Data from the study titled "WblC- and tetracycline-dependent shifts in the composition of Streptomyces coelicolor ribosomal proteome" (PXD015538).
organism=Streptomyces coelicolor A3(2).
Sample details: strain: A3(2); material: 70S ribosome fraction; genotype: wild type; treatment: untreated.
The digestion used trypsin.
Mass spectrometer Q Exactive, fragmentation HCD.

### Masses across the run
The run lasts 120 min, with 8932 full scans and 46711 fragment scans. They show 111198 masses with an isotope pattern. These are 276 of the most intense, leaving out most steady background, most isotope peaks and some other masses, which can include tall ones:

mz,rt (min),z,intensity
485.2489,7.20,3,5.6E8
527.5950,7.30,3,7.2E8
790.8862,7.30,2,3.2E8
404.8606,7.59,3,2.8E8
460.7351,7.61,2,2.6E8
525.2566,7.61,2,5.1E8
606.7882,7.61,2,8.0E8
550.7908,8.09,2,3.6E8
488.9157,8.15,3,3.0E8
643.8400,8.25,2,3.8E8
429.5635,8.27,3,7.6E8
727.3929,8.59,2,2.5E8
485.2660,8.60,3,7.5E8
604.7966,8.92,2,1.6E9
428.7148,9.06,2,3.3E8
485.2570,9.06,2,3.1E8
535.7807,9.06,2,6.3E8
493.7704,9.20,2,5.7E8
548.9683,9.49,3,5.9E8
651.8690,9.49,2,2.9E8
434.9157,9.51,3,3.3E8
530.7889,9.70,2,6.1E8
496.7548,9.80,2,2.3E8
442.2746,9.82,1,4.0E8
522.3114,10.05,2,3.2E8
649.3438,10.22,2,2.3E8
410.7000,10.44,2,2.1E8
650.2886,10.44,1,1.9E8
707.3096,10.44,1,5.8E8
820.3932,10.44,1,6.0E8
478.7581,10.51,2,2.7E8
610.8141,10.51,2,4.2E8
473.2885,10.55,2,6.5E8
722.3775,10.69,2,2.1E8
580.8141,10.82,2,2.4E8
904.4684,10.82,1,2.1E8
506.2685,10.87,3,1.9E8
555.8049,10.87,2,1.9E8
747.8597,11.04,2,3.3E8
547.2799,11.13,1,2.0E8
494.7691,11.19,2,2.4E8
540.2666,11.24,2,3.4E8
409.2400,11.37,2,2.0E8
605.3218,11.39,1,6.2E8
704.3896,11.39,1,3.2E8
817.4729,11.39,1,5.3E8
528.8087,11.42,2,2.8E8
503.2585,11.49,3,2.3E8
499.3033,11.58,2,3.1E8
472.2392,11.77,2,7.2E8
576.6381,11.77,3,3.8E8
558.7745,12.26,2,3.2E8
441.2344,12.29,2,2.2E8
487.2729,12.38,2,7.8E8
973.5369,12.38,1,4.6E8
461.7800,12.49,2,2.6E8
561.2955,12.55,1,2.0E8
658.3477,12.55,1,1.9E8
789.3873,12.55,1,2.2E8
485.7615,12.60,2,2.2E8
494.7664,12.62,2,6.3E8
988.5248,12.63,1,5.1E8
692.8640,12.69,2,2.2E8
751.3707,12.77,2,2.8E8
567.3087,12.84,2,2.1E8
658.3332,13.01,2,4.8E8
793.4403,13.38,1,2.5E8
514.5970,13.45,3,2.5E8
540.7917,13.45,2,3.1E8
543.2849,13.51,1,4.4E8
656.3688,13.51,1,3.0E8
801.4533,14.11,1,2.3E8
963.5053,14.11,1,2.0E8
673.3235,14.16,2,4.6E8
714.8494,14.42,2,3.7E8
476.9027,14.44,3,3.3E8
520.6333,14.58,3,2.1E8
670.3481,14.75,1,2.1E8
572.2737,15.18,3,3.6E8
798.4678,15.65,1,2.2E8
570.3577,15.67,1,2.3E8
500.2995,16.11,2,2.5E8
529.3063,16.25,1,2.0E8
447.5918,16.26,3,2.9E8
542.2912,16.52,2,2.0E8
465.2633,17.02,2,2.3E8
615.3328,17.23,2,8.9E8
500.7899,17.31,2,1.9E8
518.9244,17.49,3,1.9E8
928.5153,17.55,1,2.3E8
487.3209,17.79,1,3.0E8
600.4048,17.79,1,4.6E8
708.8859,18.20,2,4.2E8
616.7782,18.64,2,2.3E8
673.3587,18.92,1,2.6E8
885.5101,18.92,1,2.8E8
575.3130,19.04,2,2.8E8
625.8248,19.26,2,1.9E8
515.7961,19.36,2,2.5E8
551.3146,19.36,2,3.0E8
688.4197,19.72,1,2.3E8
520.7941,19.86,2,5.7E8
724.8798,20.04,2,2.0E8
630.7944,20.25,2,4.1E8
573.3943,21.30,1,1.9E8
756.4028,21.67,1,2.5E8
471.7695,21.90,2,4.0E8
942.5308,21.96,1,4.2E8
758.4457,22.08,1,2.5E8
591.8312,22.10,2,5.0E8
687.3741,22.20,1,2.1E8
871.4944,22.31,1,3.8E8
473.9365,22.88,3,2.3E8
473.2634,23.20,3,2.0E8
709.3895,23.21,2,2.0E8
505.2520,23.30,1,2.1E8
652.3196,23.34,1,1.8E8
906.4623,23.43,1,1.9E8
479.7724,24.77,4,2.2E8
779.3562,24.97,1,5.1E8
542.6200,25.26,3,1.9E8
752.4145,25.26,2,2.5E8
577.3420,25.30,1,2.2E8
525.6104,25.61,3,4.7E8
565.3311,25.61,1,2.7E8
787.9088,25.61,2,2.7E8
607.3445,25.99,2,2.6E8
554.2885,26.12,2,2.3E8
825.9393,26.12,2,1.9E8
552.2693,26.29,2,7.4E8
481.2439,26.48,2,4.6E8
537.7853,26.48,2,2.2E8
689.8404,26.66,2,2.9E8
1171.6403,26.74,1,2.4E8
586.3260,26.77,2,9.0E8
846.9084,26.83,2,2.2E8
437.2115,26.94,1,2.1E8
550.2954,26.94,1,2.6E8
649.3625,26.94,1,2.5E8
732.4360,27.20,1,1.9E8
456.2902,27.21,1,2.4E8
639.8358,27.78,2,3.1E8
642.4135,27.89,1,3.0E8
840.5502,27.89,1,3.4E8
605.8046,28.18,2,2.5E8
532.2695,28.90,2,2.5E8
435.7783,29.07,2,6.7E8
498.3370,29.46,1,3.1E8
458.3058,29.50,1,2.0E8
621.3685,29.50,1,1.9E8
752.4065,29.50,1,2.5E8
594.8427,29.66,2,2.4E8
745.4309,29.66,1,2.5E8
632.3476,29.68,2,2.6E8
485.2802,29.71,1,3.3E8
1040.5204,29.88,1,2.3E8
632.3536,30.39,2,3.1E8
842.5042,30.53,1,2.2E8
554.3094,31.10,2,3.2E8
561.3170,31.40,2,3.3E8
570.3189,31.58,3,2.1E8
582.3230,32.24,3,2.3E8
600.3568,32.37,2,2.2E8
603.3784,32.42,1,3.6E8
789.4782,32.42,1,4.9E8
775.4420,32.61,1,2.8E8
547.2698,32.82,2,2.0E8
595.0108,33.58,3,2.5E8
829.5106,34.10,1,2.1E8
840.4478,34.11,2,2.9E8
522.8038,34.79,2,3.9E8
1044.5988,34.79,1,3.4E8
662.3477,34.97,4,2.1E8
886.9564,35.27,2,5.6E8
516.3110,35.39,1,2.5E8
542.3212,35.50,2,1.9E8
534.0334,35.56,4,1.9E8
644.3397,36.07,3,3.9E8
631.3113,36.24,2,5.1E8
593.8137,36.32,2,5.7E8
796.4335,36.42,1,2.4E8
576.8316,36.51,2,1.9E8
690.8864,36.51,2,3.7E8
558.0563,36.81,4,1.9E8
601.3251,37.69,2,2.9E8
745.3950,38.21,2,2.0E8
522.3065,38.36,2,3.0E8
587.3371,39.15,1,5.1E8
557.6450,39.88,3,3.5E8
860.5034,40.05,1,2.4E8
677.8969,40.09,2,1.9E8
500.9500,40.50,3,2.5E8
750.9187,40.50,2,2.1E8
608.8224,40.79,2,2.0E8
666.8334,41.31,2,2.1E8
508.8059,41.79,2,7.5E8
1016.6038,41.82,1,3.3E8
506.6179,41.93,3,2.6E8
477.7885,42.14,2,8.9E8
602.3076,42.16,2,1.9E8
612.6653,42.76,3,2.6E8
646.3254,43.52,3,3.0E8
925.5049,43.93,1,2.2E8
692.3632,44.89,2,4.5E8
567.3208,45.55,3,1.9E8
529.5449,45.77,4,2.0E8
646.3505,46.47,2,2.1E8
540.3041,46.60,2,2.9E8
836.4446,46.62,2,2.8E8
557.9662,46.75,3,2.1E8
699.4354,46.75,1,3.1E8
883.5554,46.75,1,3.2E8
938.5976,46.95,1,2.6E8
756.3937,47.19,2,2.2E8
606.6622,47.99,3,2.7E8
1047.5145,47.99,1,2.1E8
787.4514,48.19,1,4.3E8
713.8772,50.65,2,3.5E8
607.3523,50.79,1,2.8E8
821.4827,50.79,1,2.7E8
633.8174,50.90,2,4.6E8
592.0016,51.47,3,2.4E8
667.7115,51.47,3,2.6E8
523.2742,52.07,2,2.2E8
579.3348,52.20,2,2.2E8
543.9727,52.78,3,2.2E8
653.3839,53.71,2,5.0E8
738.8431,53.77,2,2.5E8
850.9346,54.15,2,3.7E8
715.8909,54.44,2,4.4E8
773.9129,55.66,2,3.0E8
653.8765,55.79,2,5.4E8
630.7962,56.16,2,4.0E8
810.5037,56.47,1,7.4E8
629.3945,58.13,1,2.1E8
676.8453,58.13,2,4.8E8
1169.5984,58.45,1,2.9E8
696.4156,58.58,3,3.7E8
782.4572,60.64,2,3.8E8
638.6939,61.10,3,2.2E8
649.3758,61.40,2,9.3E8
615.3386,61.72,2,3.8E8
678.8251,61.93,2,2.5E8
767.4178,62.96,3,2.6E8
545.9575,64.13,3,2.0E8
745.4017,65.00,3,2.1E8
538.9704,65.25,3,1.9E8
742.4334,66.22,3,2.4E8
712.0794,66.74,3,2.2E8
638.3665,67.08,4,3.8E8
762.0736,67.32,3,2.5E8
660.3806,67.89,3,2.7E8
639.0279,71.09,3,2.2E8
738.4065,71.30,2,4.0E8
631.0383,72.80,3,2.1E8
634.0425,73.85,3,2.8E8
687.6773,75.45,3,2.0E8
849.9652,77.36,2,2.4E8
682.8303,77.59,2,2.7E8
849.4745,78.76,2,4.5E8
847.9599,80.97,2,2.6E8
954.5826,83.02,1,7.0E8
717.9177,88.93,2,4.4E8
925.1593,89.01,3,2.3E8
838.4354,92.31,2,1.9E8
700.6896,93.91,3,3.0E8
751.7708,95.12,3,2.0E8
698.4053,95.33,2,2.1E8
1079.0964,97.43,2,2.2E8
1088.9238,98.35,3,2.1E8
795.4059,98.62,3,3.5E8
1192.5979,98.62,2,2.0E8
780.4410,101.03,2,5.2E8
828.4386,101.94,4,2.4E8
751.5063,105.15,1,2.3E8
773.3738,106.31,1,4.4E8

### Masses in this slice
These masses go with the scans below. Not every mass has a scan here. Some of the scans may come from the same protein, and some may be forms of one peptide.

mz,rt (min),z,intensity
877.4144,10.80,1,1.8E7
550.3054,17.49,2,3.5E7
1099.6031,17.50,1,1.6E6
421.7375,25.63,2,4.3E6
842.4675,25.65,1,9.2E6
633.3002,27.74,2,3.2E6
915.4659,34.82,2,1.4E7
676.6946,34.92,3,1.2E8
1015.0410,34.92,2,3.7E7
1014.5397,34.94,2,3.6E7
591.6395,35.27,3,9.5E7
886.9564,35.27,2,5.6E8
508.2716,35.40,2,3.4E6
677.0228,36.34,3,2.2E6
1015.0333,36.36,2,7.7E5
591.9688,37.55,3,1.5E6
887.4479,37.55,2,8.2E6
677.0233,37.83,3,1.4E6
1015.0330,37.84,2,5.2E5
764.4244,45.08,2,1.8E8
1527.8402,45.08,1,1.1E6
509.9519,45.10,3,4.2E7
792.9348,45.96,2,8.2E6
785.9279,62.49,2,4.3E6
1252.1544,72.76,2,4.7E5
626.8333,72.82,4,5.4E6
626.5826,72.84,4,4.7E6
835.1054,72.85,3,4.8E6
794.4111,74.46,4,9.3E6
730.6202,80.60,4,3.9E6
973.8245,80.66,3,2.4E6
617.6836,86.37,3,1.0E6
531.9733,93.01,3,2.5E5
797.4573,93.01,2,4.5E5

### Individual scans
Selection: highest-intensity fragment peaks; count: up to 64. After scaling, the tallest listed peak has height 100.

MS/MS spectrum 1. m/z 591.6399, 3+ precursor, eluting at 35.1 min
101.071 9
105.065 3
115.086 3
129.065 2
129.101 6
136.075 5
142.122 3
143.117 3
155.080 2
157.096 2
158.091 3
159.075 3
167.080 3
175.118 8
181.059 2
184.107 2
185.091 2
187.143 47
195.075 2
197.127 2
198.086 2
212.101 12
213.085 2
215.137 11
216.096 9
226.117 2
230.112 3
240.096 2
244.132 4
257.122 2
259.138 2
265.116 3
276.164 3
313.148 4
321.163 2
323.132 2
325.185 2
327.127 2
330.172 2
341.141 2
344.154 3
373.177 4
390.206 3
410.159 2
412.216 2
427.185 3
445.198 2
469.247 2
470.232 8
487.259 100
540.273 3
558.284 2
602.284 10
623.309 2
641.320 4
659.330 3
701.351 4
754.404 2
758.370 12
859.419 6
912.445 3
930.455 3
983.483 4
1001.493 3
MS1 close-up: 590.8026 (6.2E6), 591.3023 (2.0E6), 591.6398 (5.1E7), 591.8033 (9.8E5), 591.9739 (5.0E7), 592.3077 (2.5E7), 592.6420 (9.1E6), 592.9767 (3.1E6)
What each peak is:
- imm. Q, 101.071
- internal GV-CO, 129.101
- internal GV, 157.096
- y1-NH3, 158.091
- internal TG, 159.075
- y1, 175.118
- internal PN-CO, 184.107
- internal DP-CO, 185.091
- a2, 187.143
- b2-H2O, 197.127
- internal SQ-H2O, 198.086
- internal PN, 212.101
- internal DP, 213.085
- b2, 215.137
- internal SQ, 216.096
- internal QT, 230.112
- y4++, 244.132
- internal QQ, 257.122
- y2-NH3, 259.138
- y2, 276.164
- internal PNT, 313.148
- internal DPN, 327.127
- internal SQQ, 344.154
- y3-NH3, 373.177
- y3, 390.206
- b4-H2O, 412.216
- internal SQQT, 445.198
- y4-H2O, 469.247
- y4-NH3, 470.232
- y4, 487.259
- b5-H2O, 540.273
- b5, 558.284
- y5, 602.284
- b6-H2O, 641.320
- b6, 659.330
- y6, 701.351
- b7-H2O, 754.404
- y7, 758.370
- y8, 859.419
- y9-H2O, 912.445
- y9, 930.455
- y10-H2O, 983.483
- y10, 1001.493
Sequence: TLSQQTLAATGVDPNTR
Reliability: secure
From: Small ribosomal subunit protein uS13 (rpsM, O86773)

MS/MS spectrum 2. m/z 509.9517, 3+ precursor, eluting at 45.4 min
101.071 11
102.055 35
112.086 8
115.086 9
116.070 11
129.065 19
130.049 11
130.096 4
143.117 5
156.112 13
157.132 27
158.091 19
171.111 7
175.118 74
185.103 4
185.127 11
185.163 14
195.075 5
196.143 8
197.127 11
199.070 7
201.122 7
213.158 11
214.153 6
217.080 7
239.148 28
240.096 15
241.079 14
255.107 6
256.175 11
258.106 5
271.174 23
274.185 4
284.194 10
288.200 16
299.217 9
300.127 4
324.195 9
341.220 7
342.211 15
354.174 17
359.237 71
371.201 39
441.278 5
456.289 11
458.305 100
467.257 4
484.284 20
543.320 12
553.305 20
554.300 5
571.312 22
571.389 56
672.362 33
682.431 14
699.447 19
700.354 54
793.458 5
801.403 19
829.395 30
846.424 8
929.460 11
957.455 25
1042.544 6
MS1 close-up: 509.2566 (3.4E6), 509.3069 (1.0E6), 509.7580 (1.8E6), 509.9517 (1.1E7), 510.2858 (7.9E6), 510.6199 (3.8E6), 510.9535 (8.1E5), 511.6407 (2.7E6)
What each peak is:
- imm. Q, 101.071
- imm. E, 102.055
- imm. R-NH3, 112.086
- internal VA-CO, 143.117
- internal AI-CO, 157.132
- y1-NH3, 158.091
- internal VA, 171.111
- y1, 175.118
- internal AI, 185.127
- internal LV-CO, 185.163
- internal SE-H2O, 199.070
- internal LS, 201.122
- internal LV, 213.158
- internal SE, 217.080
- b2-NH3, 239.148
- internal EQ-H2O, 240.096
- b2, 256.175
- internal EQ, 258.106
- y2-NH3, 271.174
- internal LVA, 284.194
- y2, 288.200
- y3-NH3, 342.211
- b3-NH3, 354.174
- y3, 359.237
- b3, 371.201
- y4-NH3, 441.278
- a4, 456.289
- y4, 458.305
- b4-NH3, 467.257
- b4, 484.284
- a5, 543.320
- b5-H2O, 553.305
- b5, 571.312
- y5, 571.389
- a6, 672.362
- y6, 699.447
- b6, 700.354
- a7, 801.403
- b7, 829.395
- a8, 929.460
- b8, 957.455
Sequence: VRDLSEEQLVAIR
Reliability: secure
From: Small ribosomal subunit protein uS13 (rpsM, O86773)

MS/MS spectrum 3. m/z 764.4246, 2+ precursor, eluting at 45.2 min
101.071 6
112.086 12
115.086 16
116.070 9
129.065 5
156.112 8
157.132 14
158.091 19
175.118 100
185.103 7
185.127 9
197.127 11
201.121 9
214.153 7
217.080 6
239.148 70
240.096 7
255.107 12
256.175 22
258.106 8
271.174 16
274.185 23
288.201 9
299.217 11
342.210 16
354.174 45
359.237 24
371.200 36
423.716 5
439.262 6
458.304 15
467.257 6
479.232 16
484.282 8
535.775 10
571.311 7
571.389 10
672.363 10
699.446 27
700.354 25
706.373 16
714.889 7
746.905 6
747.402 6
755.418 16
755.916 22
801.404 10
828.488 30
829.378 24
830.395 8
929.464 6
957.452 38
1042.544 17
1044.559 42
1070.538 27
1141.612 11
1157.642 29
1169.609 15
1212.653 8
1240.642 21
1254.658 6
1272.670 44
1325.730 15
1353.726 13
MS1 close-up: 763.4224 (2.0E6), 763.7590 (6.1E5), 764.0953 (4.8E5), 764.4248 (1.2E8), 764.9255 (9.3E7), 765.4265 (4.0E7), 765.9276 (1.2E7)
The same neutral mass as scan 2, at another charge and at about the same time. Recurring here: that scan's b6, b8, y1, y2, y3, y4, y5 and y6.
What each peak is:
- imm. Q, 101.071
- imm. R-NH3, 112.086
- internal AI-CO, 157.132
- y1-NH3, 158.091
- y1, 175.118
- internal AI, 185.127
- internal LS, 201.121
- internal SE, 217.080
- b2-NH3, 239.148
- internal EQ-H2O, 240.096
- b2, 256.175
- internal EQ, 258.106
- y2-NH3, 271.174
- y2, 288.201
- y3-NH3, 342.210
- b3-NH3, 354.174
- y3, 359.237
- b3, 371.200
- y4, 458.304
- b4-NH3, 467.257
- b8++, 479.232
- b4, 484.282
- b9++, 535.775
- b5, 571.311
- y5, 571.389
- a6, 672.363
- y6, 699.446
- b6, 700.354
- y12-NH3++, 706.373
- y12++, 714.889
- parent-H2O++, 755.418
- parent-NH3++, 755.916
- y7, 828.488
- a8, 929.464
- b8, 957.452
- a9, 1042.544
- y9, 1044.559
- b9, 1070.538
- a10, 1141.612
- y10, 1157.642
- b10, 1169.609
- a11, 1212.653
- b11, 1240.642
- y11-H2O, 1254.658
- y11, 1272.670
- a12, 1325.730
- b12, 1353.726
Sequence: VRDLSEEQLVAIR
Reliability: secure
From: Small ribosomal subunit protein uS13 (rpsM, O86773)

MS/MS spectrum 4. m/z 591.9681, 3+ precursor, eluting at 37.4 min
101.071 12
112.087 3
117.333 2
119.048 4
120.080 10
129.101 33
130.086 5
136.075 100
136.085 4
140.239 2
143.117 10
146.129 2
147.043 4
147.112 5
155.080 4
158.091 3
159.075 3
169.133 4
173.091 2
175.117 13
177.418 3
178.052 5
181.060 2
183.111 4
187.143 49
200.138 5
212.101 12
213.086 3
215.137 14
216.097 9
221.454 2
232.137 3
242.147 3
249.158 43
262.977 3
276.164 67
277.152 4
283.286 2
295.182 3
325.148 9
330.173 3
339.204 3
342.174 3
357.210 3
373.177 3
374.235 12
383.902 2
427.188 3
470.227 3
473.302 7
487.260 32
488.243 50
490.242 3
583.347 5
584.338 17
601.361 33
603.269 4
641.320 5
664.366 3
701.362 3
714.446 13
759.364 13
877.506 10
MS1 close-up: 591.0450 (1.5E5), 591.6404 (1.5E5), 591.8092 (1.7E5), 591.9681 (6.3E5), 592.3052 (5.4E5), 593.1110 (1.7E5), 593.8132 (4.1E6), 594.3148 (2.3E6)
Against scan 1, the neutral mass is about 0.98 Da heavier. Recurring here: scan 1's b2, y1 and y2. Shifted by that mass: that scan's y4 to 488.243, y5 to 603.269, y7 to 759.364.
What each peak is:
- imm. Q, 101.071
- imm. R-NH3, 112.087
- y1-NH3, 158.091
- y1, 175.117
- a2, 187.143
- b2, 215.137
- y2, 276.164
- internal TLAA, 357.210
- y3-H2O, 373.177
- y4, 488.243
- y5, 603.269
- b6-H2O, 641.320
- y7, 759.364
Sequence: TLSQQTLAATGVDPN[+0.9840]TR
Reliability: favoured
From: Small ribosomal subunit protein uS13 (rpsM, O86773), if the peptide is right

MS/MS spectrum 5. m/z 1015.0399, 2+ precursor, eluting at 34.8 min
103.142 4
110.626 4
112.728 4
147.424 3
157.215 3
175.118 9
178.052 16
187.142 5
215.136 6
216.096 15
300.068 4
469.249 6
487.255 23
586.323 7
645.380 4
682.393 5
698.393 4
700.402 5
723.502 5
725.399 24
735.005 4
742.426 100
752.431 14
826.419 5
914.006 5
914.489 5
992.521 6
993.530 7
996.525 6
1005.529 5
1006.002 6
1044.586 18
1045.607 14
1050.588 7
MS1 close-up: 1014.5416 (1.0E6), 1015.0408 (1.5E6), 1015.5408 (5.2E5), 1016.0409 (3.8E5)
What each peak is:
- y1, 175.118
- a2, 187.142
- b2, 215.136
- internal SQ, 216.096
- internal PNTR, 469.249
- y5, 645.380
- y6-NH3, 725.399
- y6, 742.426
- b8-NH3, 826.419
- b9, 914.489
- y9-NH3, 996.525
- parent-H2O++, 1005.529
Sequence: TLSQQTLAATGVDPNTRVR picked at isotope +1
Reliability: probable
From: Small ribosomal subunit protein uS13 (rpsM, O86773)

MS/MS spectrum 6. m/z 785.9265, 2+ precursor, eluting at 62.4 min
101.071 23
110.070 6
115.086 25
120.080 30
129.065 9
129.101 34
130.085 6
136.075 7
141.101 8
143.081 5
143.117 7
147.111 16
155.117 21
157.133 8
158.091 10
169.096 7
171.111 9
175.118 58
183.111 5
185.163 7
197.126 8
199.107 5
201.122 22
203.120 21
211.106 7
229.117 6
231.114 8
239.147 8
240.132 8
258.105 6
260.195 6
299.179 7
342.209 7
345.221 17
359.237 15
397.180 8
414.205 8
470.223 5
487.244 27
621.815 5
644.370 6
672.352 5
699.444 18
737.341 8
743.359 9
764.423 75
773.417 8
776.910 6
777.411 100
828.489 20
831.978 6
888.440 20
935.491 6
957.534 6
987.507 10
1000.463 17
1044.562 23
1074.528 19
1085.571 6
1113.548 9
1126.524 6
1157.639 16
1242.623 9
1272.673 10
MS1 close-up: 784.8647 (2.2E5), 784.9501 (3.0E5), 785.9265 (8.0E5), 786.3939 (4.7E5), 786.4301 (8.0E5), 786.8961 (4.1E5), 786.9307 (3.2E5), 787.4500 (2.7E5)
Against scan 3, the neutral mass is about 43.00 Da heavier. The peaks in common include scan 3's y1, y3, y6, y7, y9, y10 and y11. Shifted by that mass: that scan's b2 to 299.179, b3 to 414.205, b6 to 743.359, b8 to 1000.463, b9 to 1113.548.
What each peak is:
- imm. Q, 101.071
- a1, 115.086
- b1, 143.081
- internal VA-CO, 143.117
- y1-NH3, 158.091
- internal VA, 171.111
- y1, 175.118
- internal LS-H2O, 183.111
- internal LS, 201.122
- internal DL, 229.117
- internal EQ, 258.105
- b2, 299.179
- y3-NH3, 342.209
- y3, 359.237
- b3-NH3, 397.180
- b3, 414.205
- y6, 699.444
- b6, 743.359
- parent-H2O++, 776.910
- parent-NH3++, 777.411
- y7, 828.489
- y8, 957.534
- b8, 1000.463
- y9, 1044.562
- b9, 1113.548
- y10, 1157.639
- y11, 1272.673
Sequence: [+43.0058]-VRDLSEEQLVAIR
Reliability: probable
From: Small ribosomal subunit protein uS13 (rpsM, O86773)

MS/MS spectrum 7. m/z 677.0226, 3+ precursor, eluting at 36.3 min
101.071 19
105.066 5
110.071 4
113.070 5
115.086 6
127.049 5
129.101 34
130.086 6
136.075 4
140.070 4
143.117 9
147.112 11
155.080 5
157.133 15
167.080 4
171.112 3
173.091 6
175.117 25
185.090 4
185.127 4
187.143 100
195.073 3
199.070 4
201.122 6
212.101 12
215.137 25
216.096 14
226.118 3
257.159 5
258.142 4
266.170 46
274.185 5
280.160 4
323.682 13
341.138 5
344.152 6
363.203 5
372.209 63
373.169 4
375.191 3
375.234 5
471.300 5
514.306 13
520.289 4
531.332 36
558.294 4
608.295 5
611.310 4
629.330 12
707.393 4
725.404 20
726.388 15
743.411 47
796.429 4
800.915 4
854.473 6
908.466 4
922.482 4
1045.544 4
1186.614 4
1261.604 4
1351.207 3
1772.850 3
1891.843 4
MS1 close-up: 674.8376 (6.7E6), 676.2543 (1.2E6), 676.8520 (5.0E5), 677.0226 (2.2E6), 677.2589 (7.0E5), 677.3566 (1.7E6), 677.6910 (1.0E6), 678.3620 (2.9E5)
Compared with scan 1, the neutral mass is about 256.15 Da heavier. Shared peaks include scan 1's b2 and y1. Moved by the same mass, divided by the ion's charge: scan 1's y4 to 743.411 (y6 here), y4++ to 372.209 (y6++ here), y9 to 1186.614 (y11 here).
What each peak is:
- imm. Q, 101.071
- internal AT-H2O, 155.080
- internal LA-CO, 157.133
- internal AT, 173.091
- y1, 175.117
- internal LA, 185.127
- a2, 187.143
- internal LS, 201.122
- b2, 215.137
- internal SQ, 216.096
- y2-NH3, 257.159
- internal TGV, 258.142
- y4++, 266.170
- y2, 274.185
- y5++, 323.682
- internal SQQ, 344.152
- y6-H2O++, 363.203
- y6++, 372.209
- internal TGVD, 373.169
- y4-NH3, 514.306
- y4, 531.332
- y12++, 629.330
- y6-H2O, 725.404
- y6-NH3, 726.388
- y6, 743.411
- y11, 1186.614
Sequence: TLSQQTLAATGVDPN[+0.9840]TRVR
Reliability: secure
From: Small ribosomal subunit protein uS13 (rpsM, O86773)

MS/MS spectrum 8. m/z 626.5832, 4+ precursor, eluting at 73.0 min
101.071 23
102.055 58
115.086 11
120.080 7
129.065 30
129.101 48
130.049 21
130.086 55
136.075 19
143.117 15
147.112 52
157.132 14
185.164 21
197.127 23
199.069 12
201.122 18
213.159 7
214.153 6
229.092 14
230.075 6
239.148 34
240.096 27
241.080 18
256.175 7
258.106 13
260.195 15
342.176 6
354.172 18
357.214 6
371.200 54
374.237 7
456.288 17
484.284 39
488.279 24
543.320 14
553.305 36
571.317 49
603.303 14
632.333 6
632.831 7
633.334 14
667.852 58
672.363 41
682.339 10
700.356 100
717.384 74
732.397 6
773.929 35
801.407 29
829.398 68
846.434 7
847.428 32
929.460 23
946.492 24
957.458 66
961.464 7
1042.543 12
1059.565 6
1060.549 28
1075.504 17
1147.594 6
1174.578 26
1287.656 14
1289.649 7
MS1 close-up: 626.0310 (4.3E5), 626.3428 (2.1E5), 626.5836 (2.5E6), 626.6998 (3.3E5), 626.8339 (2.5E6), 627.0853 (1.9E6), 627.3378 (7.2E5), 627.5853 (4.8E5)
Relative to scan 3, this peptide measures about 975.47 Da heavier. The peaks in common include that scan's b2, b3, b4, b5, b6 and b8.
What each peak is:
- imm. Q, 101.071
- imm. E, 102.055
- b2-NH3++, 120.080
- y1-H2O, 129.101
- y1-NH3, 130.086
- imm. Y, 136.075
- y1, 147.112
- internal LV-CO, 185.164
- internal LS, 201.122
- internal LV, 213.159
- internal NN, 229.092
- internal DN, 230.075
- b2-NH3, 239.148
- internal EQ-H2O, 240.096
- b2, 256.175
- internal EQ, 258.106
- y2, 260.195
- internal NNI, 342.176
- b3-NH3, 354.172
- y3-NH3, 357.214
- b3, 371.200
- y3, 374.237
- a4, 456.288
- b4, 484.284
- y4, 488.279
- a5, 543.320
- b5-H2O, 553.305
- b5, 571.317
- y5, 603.303
- y10++, 632.333
- y10++ isotope, 632.831
- y11++, 667.852
- a6, 672.363
- b6, 700.356
- y12++, 717.384
- y13++, 773.929
- a7, 801.407
- b7, 829.398
- y7-H2O, 847.428
- a8, 929.460
- b8, 957.458
Sequence: VRDLSEEQLVAIREYVDNNIK
Reliability: secure
From: Small ribosomal subunit protein uS13 (rpsM, O86773)

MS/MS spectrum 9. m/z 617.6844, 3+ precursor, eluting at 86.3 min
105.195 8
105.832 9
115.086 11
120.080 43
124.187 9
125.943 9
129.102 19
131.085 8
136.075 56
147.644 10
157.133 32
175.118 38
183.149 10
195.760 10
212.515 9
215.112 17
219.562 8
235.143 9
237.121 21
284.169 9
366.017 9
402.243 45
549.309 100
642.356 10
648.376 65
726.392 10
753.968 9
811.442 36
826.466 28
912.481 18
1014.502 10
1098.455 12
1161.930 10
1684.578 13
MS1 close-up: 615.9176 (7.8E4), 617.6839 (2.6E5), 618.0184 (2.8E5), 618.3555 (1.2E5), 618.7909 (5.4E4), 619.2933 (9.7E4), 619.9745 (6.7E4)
What each peak is:
- imm. F, 120.080
- imm. Y, 136.075
- y1, 175.118
- y2-NH3, 215.112
- y4, 402.243
- y5, 549.309
- b5, 642.356
- y6, 648.376
- y7, 811.442
- b7, 826.466
- y8, 912.481
Sequence: EKRVEIALTYVFGIGR
Reliability: secure
From: Small ribosomal subunit protein uS13 (rpsM, O86773)

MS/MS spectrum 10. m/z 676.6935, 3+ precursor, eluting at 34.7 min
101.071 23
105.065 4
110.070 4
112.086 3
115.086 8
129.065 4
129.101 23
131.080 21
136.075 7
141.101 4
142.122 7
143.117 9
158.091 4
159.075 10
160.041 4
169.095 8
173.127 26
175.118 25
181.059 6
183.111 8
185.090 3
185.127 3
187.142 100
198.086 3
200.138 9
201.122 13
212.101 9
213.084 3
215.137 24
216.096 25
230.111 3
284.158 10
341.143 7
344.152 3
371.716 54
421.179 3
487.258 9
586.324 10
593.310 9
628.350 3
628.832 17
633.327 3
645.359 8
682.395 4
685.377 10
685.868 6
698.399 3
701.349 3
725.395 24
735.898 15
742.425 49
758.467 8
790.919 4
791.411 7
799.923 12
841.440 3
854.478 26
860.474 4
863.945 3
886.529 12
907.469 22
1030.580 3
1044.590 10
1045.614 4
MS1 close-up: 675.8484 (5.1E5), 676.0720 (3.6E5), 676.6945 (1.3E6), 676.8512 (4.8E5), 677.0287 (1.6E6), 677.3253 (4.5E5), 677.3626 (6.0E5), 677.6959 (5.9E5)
Relative to scan 7, the neutral mass is about 0.99 Da lighter. Shared peaks include that scan's b2 and y1. Moved by the same mass, divided by the ion's charge: that scan's y6 to 742.425, y6++ to 371.716, y12++ to 628.832.
What each peak is:
- imm. Q, 101.071
- imm. R-NH3, 112.086
- internal TG-CO, 131.080
- y1-NH3, 158.091
- internal TG, 159.075
- internal LS-CO, 173.127
- y1, 175.118
- internal LS-H2O, 183.111
- internal DP-CO, 185.090
- internal LA, 185.127
- a2, 187.142
- internal SQ-H2O, 198.086
- internal LS, 201.122
- internal PN, 212.101
- internal DP, 213.084
- b2, 215.137
- internal SQ, 216.096
- internal QT, 230.111
- b3-H2O, 284.158
- internal SQQ, 344.152
- y6++, 371.716
- y11++, 593.310
- y5-NH3, 628.350
- y12++, 628.832
- y13++, 685.377
- y6-NH3, 725.395
- y14++, 735.898
- y6, 742.425
- y15-H2O++, 790.919
- y15-NH3++, 791.411
- y15++, 799.923
- y16++, 863.945
- y17++, 907.469
Sequence: TLSQQTLAATGVDPNTRVR
Reliability: probable
From: Small ribosomal subunit protein uS13 (rpsM, O86773)

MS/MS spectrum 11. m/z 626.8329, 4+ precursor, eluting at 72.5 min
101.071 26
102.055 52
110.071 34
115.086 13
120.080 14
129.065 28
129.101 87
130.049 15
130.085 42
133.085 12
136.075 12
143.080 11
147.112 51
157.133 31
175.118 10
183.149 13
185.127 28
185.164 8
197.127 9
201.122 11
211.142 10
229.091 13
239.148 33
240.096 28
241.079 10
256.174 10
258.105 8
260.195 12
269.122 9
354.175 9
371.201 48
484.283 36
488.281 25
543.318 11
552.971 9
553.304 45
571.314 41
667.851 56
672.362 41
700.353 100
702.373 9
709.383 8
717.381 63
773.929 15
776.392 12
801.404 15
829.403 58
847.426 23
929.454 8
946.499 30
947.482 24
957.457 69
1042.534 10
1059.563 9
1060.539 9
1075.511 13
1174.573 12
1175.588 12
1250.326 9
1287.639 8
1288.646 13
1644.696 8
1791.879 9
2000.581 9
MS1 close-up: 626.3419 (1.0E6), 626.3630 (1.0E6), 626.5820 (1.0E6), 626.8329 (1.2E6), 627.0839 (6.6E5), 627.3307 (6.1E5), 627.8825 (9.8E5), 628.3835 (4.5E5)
What each peak is:
- imm. Q, 101.071
- imm. E, 102.055
- b2-NH3++, 120.080
- y1-H2O, 129.101
- y1-NH3, 130.085
- imm. Y, 136.075
- y1, 147.112
- internal AI-CO, 157.133
- internal AI, 185.127
- internal LS, 201.122
- internal NN, 229.091
- b2-NH3, 239.148
- internal EQ-H2O, 240.096
- b2, 256.174
- internal EQ, 258.105
- y2, 260.195
- b3-NH3, 354.175
- b3, 371.201
- b4, 484.283
- y4, 488.281
- a5, 543.318
- b5-H2O, 553.304
- b5, 571.314
- y11++, 667.851
- a6, 672.362
- b6, 700.353
- y6, 702.373
- y12++, 717.381
- y13++, 773.929
- a7, 801.404
- b7, 829.403
- y7-H2O, 847.426
- b8, 957.457
Sequence: VRDLSEEQLVAIREYVDNNIK picked at isotope +1
Reliability: secure
From: Small ribosomal subunit protein uS13 (rpsM, O86773)

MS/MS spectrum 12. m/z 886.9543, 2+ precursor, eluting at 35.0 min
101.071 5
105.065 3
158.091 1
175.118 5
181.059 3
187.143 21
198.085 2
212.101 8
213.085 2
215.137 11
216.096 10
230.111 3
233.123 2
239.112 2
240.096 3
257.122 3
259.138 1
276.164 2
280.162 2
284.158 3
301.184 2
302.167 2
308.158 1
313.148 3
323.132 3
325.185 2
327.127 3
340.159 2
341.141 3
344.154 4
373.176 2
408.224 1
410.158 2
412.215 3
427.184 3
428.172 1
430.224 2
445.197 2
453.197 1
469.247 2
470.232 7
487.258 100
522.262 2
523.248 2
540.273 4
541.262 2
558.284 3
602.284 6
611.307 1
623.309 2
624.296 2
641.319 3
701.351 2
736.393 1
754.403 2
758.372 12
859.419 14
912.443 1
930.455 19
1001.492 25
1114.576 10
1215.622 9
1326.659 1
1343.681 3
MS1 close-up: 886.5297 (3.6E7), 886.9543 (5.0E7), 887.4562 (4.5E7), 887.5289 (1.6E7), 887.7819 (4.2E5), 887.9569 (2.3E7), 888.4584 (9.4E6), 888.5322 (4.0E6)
The same neutral mass as scan 1, at another charge and at about the same time. Shared peaks include scan 1's y2, y4, y5, y6, y7, y8, y9 and y10.
What each peak is:
- imm. Q, 101.071
- y1-NH3, 158.091
- y1, 175.118
- a2, 187.143
- internal SQ-H2O, 198.085
- internal PN, 212.101
- internal DP, 213.085
- b2, 215.137
- internal SQ, 216.096
- internal QT, 230.111
- internal QQ, 257.122
- y2-NH3, 259.138
- y2, 276.164
- b3-H2O, 284.158
- b3, 302.167
- internal PNT, 313.148
- internal DPN, 327.127
- internal SQQ, 344.154
- y3-NH3, 373.176
- b4-H2O, 412.215
- internal DPNT, 428.172
- b4, 430.224
- internal SQQT, 445.197
- y4-H2O, 469.247
- y4-NH3, 470.232
- y4, 487.258
- b5-H2O, 540.273
- b5-NH3, 541.262
- b5, 558.284
- y5, 602.284
- b6-H2O, 641.319
- y6, 701.351
- b7-H2O, 754.403
- y7, 758.372
- y8, 859.419
- y9-H2O, 912.443
- y9, 930.455
- y10, 1001.492
- y11, 1114.576
- y12, 1215.622
- y13-NH3, 1326.659
- y13, 1343.681
Sequence: TLSQQTLAATGVDPNTR
Reliability: secure
From: Small ribosomal subunit protein uS13 (rpsM, O86773)

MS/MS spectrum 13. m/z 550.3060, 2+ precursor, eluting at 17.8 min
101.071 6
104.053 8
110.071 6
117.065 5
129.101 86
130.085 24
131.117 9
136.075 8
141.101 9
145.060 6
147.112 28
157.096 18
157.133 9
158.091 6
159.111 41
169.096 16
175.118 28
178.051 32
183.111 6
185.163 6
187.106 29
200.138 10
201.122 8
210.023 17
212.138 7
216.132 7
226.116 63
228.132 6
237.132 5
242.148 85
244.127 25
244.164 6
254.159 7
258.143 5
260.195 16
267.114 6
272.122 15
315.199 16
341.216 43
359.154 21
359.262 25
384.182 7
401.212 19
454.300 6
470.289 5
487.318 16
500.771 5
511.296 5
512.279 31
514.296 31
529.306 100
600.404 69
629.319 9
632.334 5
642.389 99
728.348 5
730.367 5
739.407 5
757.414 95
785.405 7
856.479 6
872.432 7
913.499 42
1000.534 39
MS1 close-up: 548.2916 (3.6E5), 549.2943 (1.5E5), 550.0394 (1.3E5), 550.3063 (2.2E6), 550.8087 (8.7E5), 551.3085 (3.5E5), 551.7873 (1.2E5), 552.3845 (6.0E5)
What each peak is:
- internal SG-CO, 117.065
- y1-H2O, 129.101
- y1-NH3, 130.085
- internal SG, 145.060
- y1, 147.112
- internal GV, 157.096
- a2, 159.111
- b2-H2O, 169.096
- b2, 187.106
- a3, 216.132
- b3-H2O, 226.116
- b3, 244.127
- internal PR, 254.159
- y2-H2O, 258.143
- internal GVD, 272.122
- internal SGVD, 359.154
- y9++, 500.771
- y4-H2O, 511.296
- y4-NH3, 512.279
- y4, 529.306
- y5, 642.389
- y6-H2O, 739.407
- y6, 757.414
- y7, 856.479
- y8, 913.499
- y9, 1000.534
Sequence: VSGVDIPREK
Reliability: secure
From: Small ribosomal subunit protein uS13 (rpsM, O86773)

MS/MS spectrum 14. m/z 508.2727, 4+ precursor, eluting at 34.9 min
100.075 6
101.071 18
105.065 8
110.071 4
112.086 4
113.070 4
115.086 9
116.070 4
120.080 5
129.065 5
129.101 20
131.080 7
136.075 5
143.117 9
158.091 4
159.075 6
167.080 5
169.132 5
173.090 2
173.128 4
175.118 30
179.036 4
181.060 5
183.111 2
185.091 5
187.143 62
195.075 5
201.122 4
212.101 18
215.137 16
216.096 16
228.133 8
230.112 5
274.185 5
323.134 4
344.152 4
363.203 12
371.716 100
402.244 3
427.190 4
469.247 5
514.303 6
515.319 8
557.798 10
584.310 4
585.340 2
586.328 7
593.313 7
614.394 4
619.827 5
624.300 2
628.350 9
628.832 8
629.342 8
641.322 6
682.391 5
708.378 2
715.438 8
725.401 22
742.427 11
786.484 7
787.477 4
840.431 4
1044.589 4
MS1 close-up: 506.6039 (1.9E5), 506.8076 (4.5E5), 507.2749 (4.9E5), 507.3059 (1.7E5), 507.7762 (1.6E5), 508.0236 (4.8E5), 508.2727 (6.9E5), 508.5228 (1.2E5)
What each peak is:
- imm. Q, 101.071
- imm. R-NH3, 112.086
- internal TG-CO, 131.080
- y1-NH3, 158.091
- internal TG, 159.075
- internal AT, 173.090
- internal LS-CO, 173.128
- y1, 175.118
- internal LS-H2O, 183.111
- a2, 187.143
- internal LS, 201.122
- internal PN, 212.101
- b2, 215.137
- internal SQ, 216.096
- internal QT, 230.112
- y2, 274.185
- internal SQQ, 344.152
- y6-NH3++, 363.203
- y6++, 371.716
- internal PNTR, 469.247
- y4-NH3, 514.303
- y10++, 557.798
- y11-H2O++, 584.310
- y11++, 593.313
- y12-H2O++, 619.827
- y5-NH3, 628.350
- y12++, 628.832
- b6-H2O, 641.322
- y6-NH3, 725.401
- y6, 742.427
- y7-NH3, 840.431
Sequence: TLSQQTLAATGVDPNTRVR picked at isotope +2
Reliability: probable
From: Small ribosomal subunit protein uS13 (rpsM, O86773)

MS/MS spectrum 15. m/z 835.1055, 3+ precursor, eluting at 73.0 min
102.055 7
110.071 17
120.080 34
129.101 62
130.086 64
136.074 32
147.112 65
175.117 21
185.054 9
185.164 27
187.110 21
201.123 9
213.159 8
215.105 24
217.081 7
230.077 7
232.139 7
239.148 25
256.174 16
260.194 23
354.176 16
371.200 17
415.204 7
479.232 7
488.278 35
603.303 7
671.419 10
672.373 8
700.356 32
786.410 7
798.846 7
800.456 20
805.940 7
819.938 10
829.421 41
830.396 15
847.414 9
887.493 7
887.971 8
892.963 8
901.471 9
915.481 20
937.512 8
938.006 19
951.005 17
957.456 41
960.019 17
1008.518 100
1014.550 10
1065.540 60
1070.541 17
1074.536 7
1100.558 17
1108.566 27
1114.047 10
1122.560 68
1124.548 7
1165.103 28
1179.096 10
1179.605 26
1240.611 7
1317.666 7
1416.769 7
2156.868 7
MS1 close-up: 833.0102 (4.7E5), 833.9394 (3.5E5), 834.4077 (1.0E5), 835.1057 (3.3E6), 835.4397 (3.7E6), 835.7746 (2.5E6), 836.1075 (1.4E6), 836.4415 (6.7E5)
Same neutral mass as scan 8, in a different charge state and at about the same time. Recurring here: scan 8's b2, b3, b6, b8, y1, y2, y4 and y5.
What each peak is:
- imm. E, 102.055
- b2-NH3++, 120.080
- y1-H2O, 129.101
- y1-NH3, 130.086
- imm. Y, 136.074
- y1, 147.112
- internal LV-CO, 185.164
- internal LS, 201.123
- internal LV, 213.159
- internal SE, 217.081
- internal DN, 230.077
- b2-NH3, 239.148
- b2, 256.174
- y2, 260.194
- b3-NH3, 354.176
- b3, 371.200
- b7++, 415.204
- b8++, 479.232
- y4, 488.278
- y5, 603.303
- b6, 700.356
- b14++, 819.938
- parent-NH3+++, 829.421
- y7-H2O, 847.414
- b15-NH3++, 892.963
- b15++, 901.471
- b16++, 951.005
- b8, 957.456
- b17++, 1008.518
- b18++, 1065.540
- b9, 1070.541
- b19-NH3++, 1114.047
- b19++, 1122.560
- b20++, 1179.096
- b20++ isotope, 1179.605
- y11-NH3, 1317.666
Sequence: VRDLSEEQLVAIREYVDNNIK
Reliability: secure
From: Small ribosomal subunit protein uS13 (rpsM, O86773)

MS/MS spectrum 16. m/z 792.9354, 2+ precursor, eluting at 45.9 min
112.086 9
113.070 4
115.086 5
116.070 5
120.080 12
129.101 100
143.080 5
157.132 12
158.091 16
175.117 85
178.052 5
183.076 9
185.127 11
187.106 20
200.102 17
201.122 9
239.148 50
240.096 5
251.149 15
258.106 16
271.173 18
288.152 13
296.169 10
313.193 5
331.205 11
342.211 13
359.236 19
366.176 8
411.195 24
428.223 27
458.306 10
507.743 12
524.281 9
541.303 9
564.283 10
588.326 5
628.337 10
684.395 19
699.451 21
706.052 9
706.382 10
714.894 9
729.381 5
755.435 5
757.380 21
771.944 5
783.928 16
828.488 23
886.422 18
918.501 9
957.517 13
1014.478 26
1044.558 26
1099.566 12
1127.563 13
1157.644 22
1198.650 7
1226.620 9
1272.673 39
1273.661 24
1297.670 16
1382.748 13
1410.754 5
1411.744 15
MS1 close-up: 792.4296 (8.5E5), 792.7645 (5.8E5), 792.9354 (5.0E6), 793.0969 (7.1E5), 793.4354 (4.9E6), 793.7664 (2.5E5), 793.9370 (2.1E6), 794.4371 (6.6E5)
Compared with scan 3, this peptide measures about 57.02 Da heavier. Recurring here: that scan's y3, y4, y6, y7, y9, y10, y11 and y12++. Shifted by that mass: that scan's b2 to 313.193, b3 to 428.223, b4 to 541.303, b5 to 628.337, b6 to 757.380.
What each peak is:
- imm. R-NH3, 112.086
- a1, 129.101
- internal AI-CO, 157.132
- y1-NH3, 158.091
- y1, 175.117
- internal AI, 185.127
- internal LS, 201.122
- internal EQ-H2O, 240.096
- internal EQ, 258.106
- y2-NH3, 271.173
- b2-NH3, 296.169
- b2, 313.193
- y3-NH3, 342.211
- y3, 359.236
- b3-NH3, 411.195
- b3, 428.223
- y4, 458.306
- b8++, 507.743
- b4-NH3, 524.281
- b4, 541.303
- b9++, 564.283
- b5, 628.337
- y6, 699.451
- y12-NH3++, 706.382
- y12++, 714.894
- a6, 729.381
- b6, 757.380
- parent-H2O++, 783.928
- y7, 828.488
- b7, 886.422
- b8, 1014.478
- y9, 1044.558
- a9, 1099.566
- b9, 1127.563
- y10, 1157.644
- b10, 1226.620
- y11, 1272.673
- b11, 1297.670
- a12, 1382.748
- b12, 1410.754
- y12-NH3, 1411.744
Sequence: [+57.0215]-VRDLSEEQLVAIR
Reliability: probable
From: Small ribosomal subunit protein uS13 (rpsM, O86773)

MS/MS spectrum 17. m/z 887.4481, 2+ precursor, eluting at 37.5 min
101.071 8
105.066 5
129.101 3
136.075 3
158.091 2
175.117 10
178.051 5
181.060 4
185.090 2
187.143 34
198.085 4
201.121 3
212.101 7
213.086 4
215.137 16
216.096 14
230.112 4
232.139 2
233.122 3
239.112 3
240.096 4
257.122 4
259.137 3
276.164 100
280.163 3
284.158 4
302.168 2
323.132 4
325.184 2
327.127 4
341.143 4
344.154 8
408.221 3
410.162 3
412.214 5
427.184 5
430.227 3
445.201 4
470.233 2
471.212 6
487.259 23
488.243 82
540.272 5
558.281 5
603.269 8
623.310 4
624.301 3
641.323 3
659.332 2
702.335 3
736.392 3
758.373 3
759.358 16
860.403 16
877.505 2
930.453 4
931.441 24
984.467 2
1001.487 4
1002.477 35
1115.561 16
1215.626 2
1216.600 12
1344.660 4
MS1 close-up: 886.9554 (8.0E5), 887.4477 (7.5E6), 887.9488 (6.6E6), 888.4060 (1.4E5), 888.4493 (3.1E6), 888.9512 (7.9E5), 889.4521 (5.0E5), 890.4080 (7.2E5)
Compared with scan 1, the neutral mass is about 0.98 Da heavier. The peaks in common include that scan's b2, b5, b6, y1 and y2. Shifted by that mass: scan 1's y4 to 488.243, y5 to 603.269, y6 to 702.335, y7 to 759.358, y8 to 860.403.
What each peak is:
- imm. Q, 101.071
- y1-NH3, 158.091
- y1, 175.117
- internal DP-CO, 185.090
- a2, 187.143
- internal SQ-H2O, 198.085
- internal LS, 201.121
- internal QT-H2O, 212.101
- internal DP, 213.086
- b2, 215.137
- internal SQ, 216.096
- internal QT, 230.112
- internal QQ, 257.122
- y2-NH3, 259.137
- y2, 276.164
- b3-H2O, 284.158
- b3, 302.168
- internal SQQ, 344.154
- b4-H2O, 412.214
- b4, 430.227
- internal SQQT, 445.201
- y4-H2O, 470.233
- y4-NH3, 471.212
- y4, 488.243
- b5-H2O, 540.272
- b5, 558.281
- y5, 603.269
- b6-H2O, 641.323
- b6, 659.332
- y6, 702.335
- y7, 759.358
- y8, 860.403
- y9, 931.441
- y10-H2O, 984.467
- y10, 1002.477
- y11, 1115.561
- y12, 1216.600
- y13, 1344.660
Sequence: TLSQQTLAATGVDPN[+0.9840]TR
Reliability: secure
From: Small ribosomal subunit protein uS13 (rpsM, O86773)

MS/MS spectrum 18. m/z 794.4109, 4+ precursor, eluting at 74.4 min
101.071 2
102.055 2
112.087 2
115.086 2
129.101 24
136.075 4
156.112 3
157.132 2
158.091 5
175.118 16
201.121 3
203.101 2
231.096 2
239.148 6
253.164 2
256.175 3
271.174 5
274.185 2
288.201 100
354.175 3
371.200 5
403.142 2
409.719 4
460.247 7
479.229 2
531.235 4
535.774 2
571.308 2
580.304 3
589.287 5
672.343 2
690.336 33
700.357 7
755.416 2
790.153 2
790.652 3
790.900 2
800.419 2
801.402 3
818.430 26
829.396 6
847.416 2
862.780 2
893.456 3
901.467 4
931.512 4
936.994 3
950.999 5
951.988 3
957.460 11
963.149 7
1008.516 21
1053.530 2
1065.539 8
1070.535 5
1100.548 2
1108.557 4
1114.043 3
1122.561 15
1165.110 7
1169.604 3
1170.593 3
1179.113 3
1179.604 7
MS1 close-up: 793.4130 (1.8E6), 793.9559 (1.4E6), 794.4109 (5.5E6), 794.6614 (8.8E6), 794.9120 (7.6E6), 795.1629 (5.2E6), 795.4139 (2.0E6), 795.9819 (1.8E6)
Compared with scan 8, this peptide measures about 671.31 Da heavier. The peaks in common include that scan's b2, b3, b5, b6, b7 and b8. Shifted by that mass: scan 8's y1 to 818.430 (y7 here), y2 to 931.512 (y8 here).
What each peak is:
- imm. Q, 101.071
- imm. E, 102.055
- imm. R-NH3, 112.087
- imm. Y, 136.075
- y1-NH3, 158.091
- y1, 175.118
- internal LS, 201.121
- internal TE-CO, 203.101
- internal TE, 231.096
- b2-NH3, 239.148
- b2, 256.175
- y2-NH3, 271.174
- y2, 288.201
- b3-NH3, 354.175
- b3, 371.200
- internal TEGD, 403.142
- y7++, 409.719
- y4, 460.247
- b8++, 479.229
- b9++, 535.774
- b5, 571.308
- y10++, 580.304
- y5, 589.287
- y6, 690.336
- b6, 700.357
- b13++, 755.416
- parent-NH3++++, 790.153
- y7-H2O, 800.419
- y7-NH3, 801.402
- y7, 818.430
- b7, 829.396
- b22+++, 862.780
- b15++, 901.467
- y8, 931.512
- b16++, 950.999
- b8, 957.460
- b25+++, 963.149
- b17++, 1008.516
- b18++, 1065.539
- b9, 1070.535
- b19-NH3++, 1114.043
- b19++, 1122.561
- y20-NH3++, 1165.110
- b10, 1169.604
- b20-NH3++, 1170.593
Sequence: VRDLSEEQLVAIREYVDNNIKTEGDLR
Reliability: secure
From: Small ribosomal subunit protein uS13 (rpsM, O86773)

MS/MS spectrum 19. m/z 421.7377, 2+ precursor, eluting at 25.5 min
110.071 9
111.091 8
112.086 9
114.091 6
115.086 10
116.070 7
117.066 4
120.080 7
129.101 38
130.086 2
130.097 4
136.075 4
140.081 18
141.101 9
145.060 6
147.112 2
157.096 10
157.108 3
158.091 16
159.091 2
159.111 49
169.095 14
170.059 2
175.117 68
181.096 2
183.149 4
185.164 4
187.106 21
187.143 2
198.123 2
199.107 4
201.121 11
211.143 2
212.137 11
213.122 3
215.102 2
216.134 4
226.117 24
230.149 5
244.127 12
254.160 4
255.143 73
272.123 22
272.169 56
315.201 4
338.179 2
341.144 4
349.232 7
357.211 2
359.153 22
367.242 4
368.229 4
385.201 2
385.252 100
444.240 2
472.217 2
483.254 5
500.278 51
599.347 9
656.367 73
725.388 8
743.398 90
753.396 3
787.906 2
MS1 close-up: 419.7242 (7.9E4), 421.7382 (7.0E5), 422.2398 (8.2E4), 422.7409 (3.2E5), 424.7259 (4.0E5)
Compared with scan 13, the neutral mass is about 257.14 Da lighter. Shared peaks include scan 13's b2 and b3. Shifted by that mass: scan 13's y4 to 272.169 (y2 here), y5 to 385.252 (y3 here), y6 to 500.278 (y4 here), y7 to 599.347 (y5 here), y8 to 656.367 (y6 here).
What each peak is:
- imm. R-NH3, 112.086
- internal SG-CO, 117.066
- internal GV-CO, 129.101
- internal SG, 145.060
- internal GV, 157.096
- y1-H2O, 157.108
- y1-NH3, 158.091
- a2, 159.111
- b2-H2O, 169.095
- y1, 175.117
- internal IP-CO, 183.149
- b2, 187.106
- internal IP, 211.143
- internal VD, 215.102
- a3, 216.134
- b3-H2O, 226.117
- b3, 244.127
- y2-H2O, 254.160
- y2-NH3, 255.143
- internal GVD, 272.123
- y2, 272.169
- internal SGVD, 359.153
- y3-H2O, 367.242
- y3-NH3, 368.229
- y3, 385.252
- y4-NH3, 483.254
- y4, 500.278
- y5, 599.347
- y6, 656.367
- y7-H2O, 725.388
- y7, 743.398
Sequence: VSGVDIPR
Reliability: secure
From: Small ribosomal subunit protein uS13 (rpsM, O86773)

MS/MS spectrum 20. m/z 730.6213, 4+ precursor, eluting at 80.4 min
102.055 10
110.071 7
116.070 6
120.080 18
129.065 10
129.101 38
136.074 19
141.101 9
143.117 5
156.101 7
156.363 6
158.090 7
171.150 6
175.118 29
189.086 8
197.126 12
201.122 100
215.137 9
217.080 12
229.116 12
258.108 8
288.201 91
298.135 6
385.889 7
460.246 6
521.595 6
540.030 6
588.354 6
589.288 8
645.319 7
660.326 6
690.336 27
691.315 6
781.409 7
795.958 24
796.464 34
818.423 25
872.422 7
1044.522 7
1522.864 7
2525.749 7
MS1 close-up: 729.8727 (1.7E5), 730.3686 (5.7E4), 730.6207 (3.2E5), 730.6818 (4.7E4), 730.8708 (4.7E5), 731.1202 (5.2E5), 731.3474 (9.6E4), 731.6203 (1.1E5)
Relative to scan 18, this peptide measures about 255.16 Da lighter. The peaks in common include that scan's y1, y2, y4, y5, y6 and y7.
What each peak is:
- imm. E, 102.055
- imm. Y, 136.074
- y1-NH3, 158.090
- y1, 175.118
- internal SE-CO, 189.086
- a2, 201.122
- internal SE, 217.080
- b2, 229.116
- internal EQ, 258.108
- y2, 288.201
- b3-H2O, 298.135
- y4, 460.246
- y5, 589.288
- y6, 690.336
- y7, 818.423
- b15-NH3++, 872.422
- y18-NH3++, 1044.522
Sequence: DLSEEQLVAIREYVDNNIKTEGDLR
Reliability: probable
From: Small ribosomal subunit protein uS13 (rpsM, O86773)

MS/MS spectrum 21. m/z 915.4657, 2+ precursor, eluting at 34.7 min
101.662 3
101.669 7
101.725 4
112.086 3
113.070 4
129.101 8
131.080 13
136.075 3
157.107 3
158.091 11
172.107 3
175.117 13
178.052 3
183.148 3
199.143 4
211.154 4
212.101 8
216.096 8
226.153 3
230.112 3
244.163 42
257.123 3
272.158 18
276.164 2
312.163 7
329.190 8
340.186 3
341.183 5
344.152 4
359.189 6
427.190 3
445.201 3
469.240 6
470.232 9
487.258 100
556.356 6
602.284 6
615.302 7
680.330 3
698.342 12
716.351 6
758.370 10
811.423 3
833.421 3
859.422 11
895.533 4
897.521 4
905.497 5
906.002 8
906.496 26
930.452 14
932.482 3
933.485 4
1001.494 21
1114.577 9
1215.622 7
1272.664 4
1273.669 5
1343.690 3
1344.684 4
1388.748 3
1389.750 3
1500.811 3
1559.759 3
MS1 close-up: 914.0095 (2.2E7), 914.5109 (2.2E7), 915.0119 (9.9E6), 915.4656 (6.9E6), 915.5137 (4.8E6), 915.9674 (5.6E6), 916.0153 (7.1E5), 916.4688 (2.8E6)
Relative to scan 1, the neutral mass is about 57.02 Da heavier. The peaks in common include that scan's y1, y2, y4, y5, y7, y8, y9 and y10. Shifted by that mass: scan 1's b2 to 272.158, b5 to 615.302, b6 to 716.351.
What each peak is:
- imm. R-NH3, 112.086
- a1, 131.080
- y1-H2O, 157.107
- y1-NH3, 158.091
- y1, 175.117
- internal PN, 212.101
- internal SQ, 216.096
- internal QT, 230.112
- a2, 244.163
- internal QQ, 257.123
- b2, 272.158
- y2, 276.164
- b3-H2O, 341.183
- internal SQQ, 344.152
- b3, 359.189
- internal SQQT, 445.201
- b4-H2O, 469.240
- y4-NH3, 470.232
- y4, 487.258
- y5, 602.284
- b5, 615.302
- b6-H2O, 698.342
- b6, 716.351
- y7, 758.370
- b7-H2O, 811.423
- y8, 859.422
- y9, 930.452
- y10, 1001.494
- y11, 1114.577
- y12, 1215.622
Sequence: [+57.0215]-TLSQQTLAATGVDPNTR
Reliability: favoured
From: Small ribosomal subunit protein uS13 (rpsM, O86773), if the peptide is right

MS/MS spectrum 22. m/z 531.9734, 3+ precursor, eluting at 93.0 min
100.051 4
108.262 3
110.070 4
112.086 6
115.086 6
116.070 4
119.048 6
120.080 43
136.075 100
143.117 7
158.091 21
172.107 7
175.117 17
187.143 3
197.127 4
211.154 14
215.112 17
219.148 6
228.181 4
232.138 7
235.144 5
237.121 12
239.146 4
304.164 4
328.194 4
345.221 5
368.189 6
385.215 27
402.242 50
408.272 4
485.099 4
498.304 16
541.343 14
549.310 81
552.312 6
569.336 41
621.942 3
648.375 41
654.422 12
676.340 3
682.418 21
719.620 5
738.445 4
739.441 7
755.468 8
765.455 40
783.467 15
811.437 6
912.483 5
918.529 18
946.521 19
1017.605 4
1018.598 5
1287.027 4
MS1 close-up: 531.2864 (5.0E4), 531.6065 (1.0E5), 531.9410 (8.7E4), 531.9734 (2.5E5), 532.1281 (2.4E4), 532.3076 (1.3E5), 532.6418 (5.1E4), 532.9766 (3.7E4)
Against scan 9, the neutral mass is about 257.13 Da lighter. Recurring here: that scan's y1, y4, y5, y6, y7 and y8. Moved by the same mass: scan 9's b5 to 385.215 (b3 here), b7 to 569.336 (b5 here).
What each peak is:
- imm. R-NH3, 112.086
- b2-NH3++, 120.080
- imm. Y, 136.075
- y1-NH3, 158.091
- y1, 175.117
- y2-NH3, 215.112
- a2, 228.181
- y2, 232.138
- b2-NH3, 239.146
- internal VFG, 304.164
- y3-NH3, 328.194
- y3, 345.221
- b3-NH3, 368.189
- b3, 385.215
- y4, 402.242
- b4, 498.304
- a5, 541.343
- y5, 549.310
- b5-NH3, 552.312
- b5, 569.336
- y6, 648.375
- a6, 654.422
- b6, 682.418
- a7, 755.468
- b7-H2O, 765.455
- b7, 783.467
- y7, 811.437
- y8, 912.483
- a8, 918.529
- b8, 946.521
Sequence: RVEIALTYVFGIGR
Reliability: secure
From: Small ribosomal subunit protein uS13 (rpsM, O86773)

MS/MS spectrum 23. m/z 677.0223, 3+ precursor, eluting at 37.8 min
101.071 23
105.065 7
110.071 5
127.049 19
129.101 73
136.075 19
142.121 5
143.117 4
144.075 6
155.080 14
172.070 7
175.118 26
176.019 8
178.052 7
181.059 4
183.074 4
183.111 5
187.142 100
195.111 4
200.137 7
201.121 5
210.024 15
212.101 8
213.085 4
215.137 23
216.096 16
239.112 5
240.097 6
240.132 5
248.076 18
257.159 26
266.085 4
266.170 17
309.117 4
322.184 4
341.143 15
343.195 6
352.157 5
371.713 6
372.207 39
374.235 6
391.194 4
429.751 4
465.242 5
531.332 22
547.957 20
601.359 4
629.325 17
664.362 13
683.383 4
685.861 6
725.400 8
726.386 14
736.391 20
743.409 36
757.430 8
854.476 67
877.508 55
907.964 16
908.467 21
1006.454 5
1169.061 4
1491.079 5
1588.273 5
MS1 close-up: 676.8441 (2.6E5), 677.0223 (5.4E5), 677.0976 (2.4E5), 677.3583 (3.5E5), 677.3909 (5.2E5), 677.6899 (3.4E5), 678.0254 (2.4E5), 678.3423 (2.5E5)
Same precursor as scan 7. The peaks in common include that scan's b2, y1, y4, y4++, y6, y6++ and y12++.
What each peak is:
- imm. Q, 101.071
- y1, 175.118
- a2, 187.142
- b2, 215.137
- y2-NH3, 257.159
- y4++, 266.170
- internal QTL, 343.195
- y6++, 372.207
- y4, 531.332
- y12++, 629.325
- y13++, 685.861
- y6-H2O, 725.400
- y6-NH3, 726.386
- y14++, 736.391
- y6, 743.409
- y17++, 907.964
- y17++ isotope, 908.467
Sequence: TLSQQTLAATGVDPN[+0.9840]TRVR
Reliability: probable
From: Small ribosomal subunit protein uS13 (rpsM, O86773)

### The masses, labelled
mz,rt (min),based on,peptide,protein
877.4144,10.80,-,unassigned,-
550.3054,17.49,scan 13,VSGVDIPREK,rpsM
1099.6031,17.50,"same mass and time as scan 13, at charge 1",VSGVDIPREK,rpsM
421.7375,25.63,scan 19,VSGVDIPR,rpsM
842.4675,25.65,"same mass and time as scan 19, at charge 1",VSGVDIPR,rpsM
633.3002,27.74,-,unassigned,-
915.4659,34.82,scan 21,[+57.0215]-TLSQQTLAATGVDPNTR (uncertain),"rpsM, if the peptide is right"
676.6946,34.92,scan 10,TLSQQTLAATGVDPNTRVR,rpsM
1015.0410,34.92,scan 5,TLSQQTLAATGVDPNTRVR picked at isotope +1,rpsM
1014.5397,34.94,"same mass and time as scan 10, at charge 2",TLSQQTLAATGVDPNTRVR,rpsM
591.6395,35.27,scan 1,TLSQQTLAATGVDPNTR,rpsM
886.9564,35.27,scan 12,TLSQQTLAATGVDPNTR,rpsM
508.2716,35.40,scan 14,TLSQQTLAATGVDPNTRVR picked at isotope +2,rpsM
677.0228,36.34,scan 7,TLSQQTLAATGVDPN[+0.9840]TRVR,rpsM
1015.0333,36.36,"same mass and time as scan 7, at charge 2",TLSQQTLAATGVDPN[+0.9840]TRVR,rpsM
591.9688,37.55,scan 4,TLSQQTLAATGVDPN[+0.9840]TR (uncertain),"rpsM, if the peptide is right"
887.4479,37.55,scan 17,TLSQQTLAATGVDPN[+0.9840]TR,rpsM
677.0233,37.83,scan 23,TLSQQTLAATGVDPN[+0.9840]TRVR,rpsM
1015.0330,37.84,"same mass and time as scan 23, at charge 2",TLSQQTLAATGVDPN[+0.9840]TRVR,rpsM
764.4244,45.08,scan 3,VRDLSEEQLVAIR,rpsM
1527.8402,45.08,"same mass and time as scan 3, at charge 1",VRDLSEEQLVAIR,rpsM
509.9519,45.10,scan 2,VRDLSEEQLVAIR,rpsM
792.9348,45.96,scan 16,[+57.0215]-VRDLSEEQLVAIR,rpsM
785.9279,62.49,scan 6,[+43.0058]-VRDLSEEQLVAIR,rpsM
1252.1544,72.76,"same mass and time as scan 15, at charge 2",VRDLSEEQLVAIREYVDNNIK,rpsM
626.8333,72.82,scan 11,VRDLSEEQLVAIREYVDNNIK picked at isotope +1,rpsM
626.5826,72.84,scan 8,VRDLSEEQLVAIREYVDNNIK,rpsM
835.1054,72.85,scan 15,VRDLSEEQLVAIREYVDNNIK,rpsM
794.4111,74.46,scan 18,VRDLSEEQLVAIREYVDNNIKTEGDLR,rpsM
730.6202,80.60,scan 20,DLSEEQLVAIREYVDNNIKTEGDLR,rpsM
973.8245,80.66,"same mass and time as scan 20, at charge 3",DLSEEQLVAIREYVDNNIKTEGDLR,rpsM
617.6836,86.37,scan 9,EKRVEIALTYVFGIGR,rpsM
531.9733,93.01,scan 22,RVEIALTYVFGIGR,rpsM
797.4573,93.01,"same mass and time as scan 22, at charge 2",RVEIALTYVFGIGR,rpsM

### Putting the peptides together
- Scans 1, 2, 3, 5, 6, 7, 8, 9, 10, 11, 12, 13, 14, 15, 16, 17, 18, 19, 20, 22 and 23: 10 peptides of Small ribosomal subunit protein uS13 (rpsM, O86773). These scans cover residues 4-71 of its 126 residues. Scans 4 and 21 may belong here too.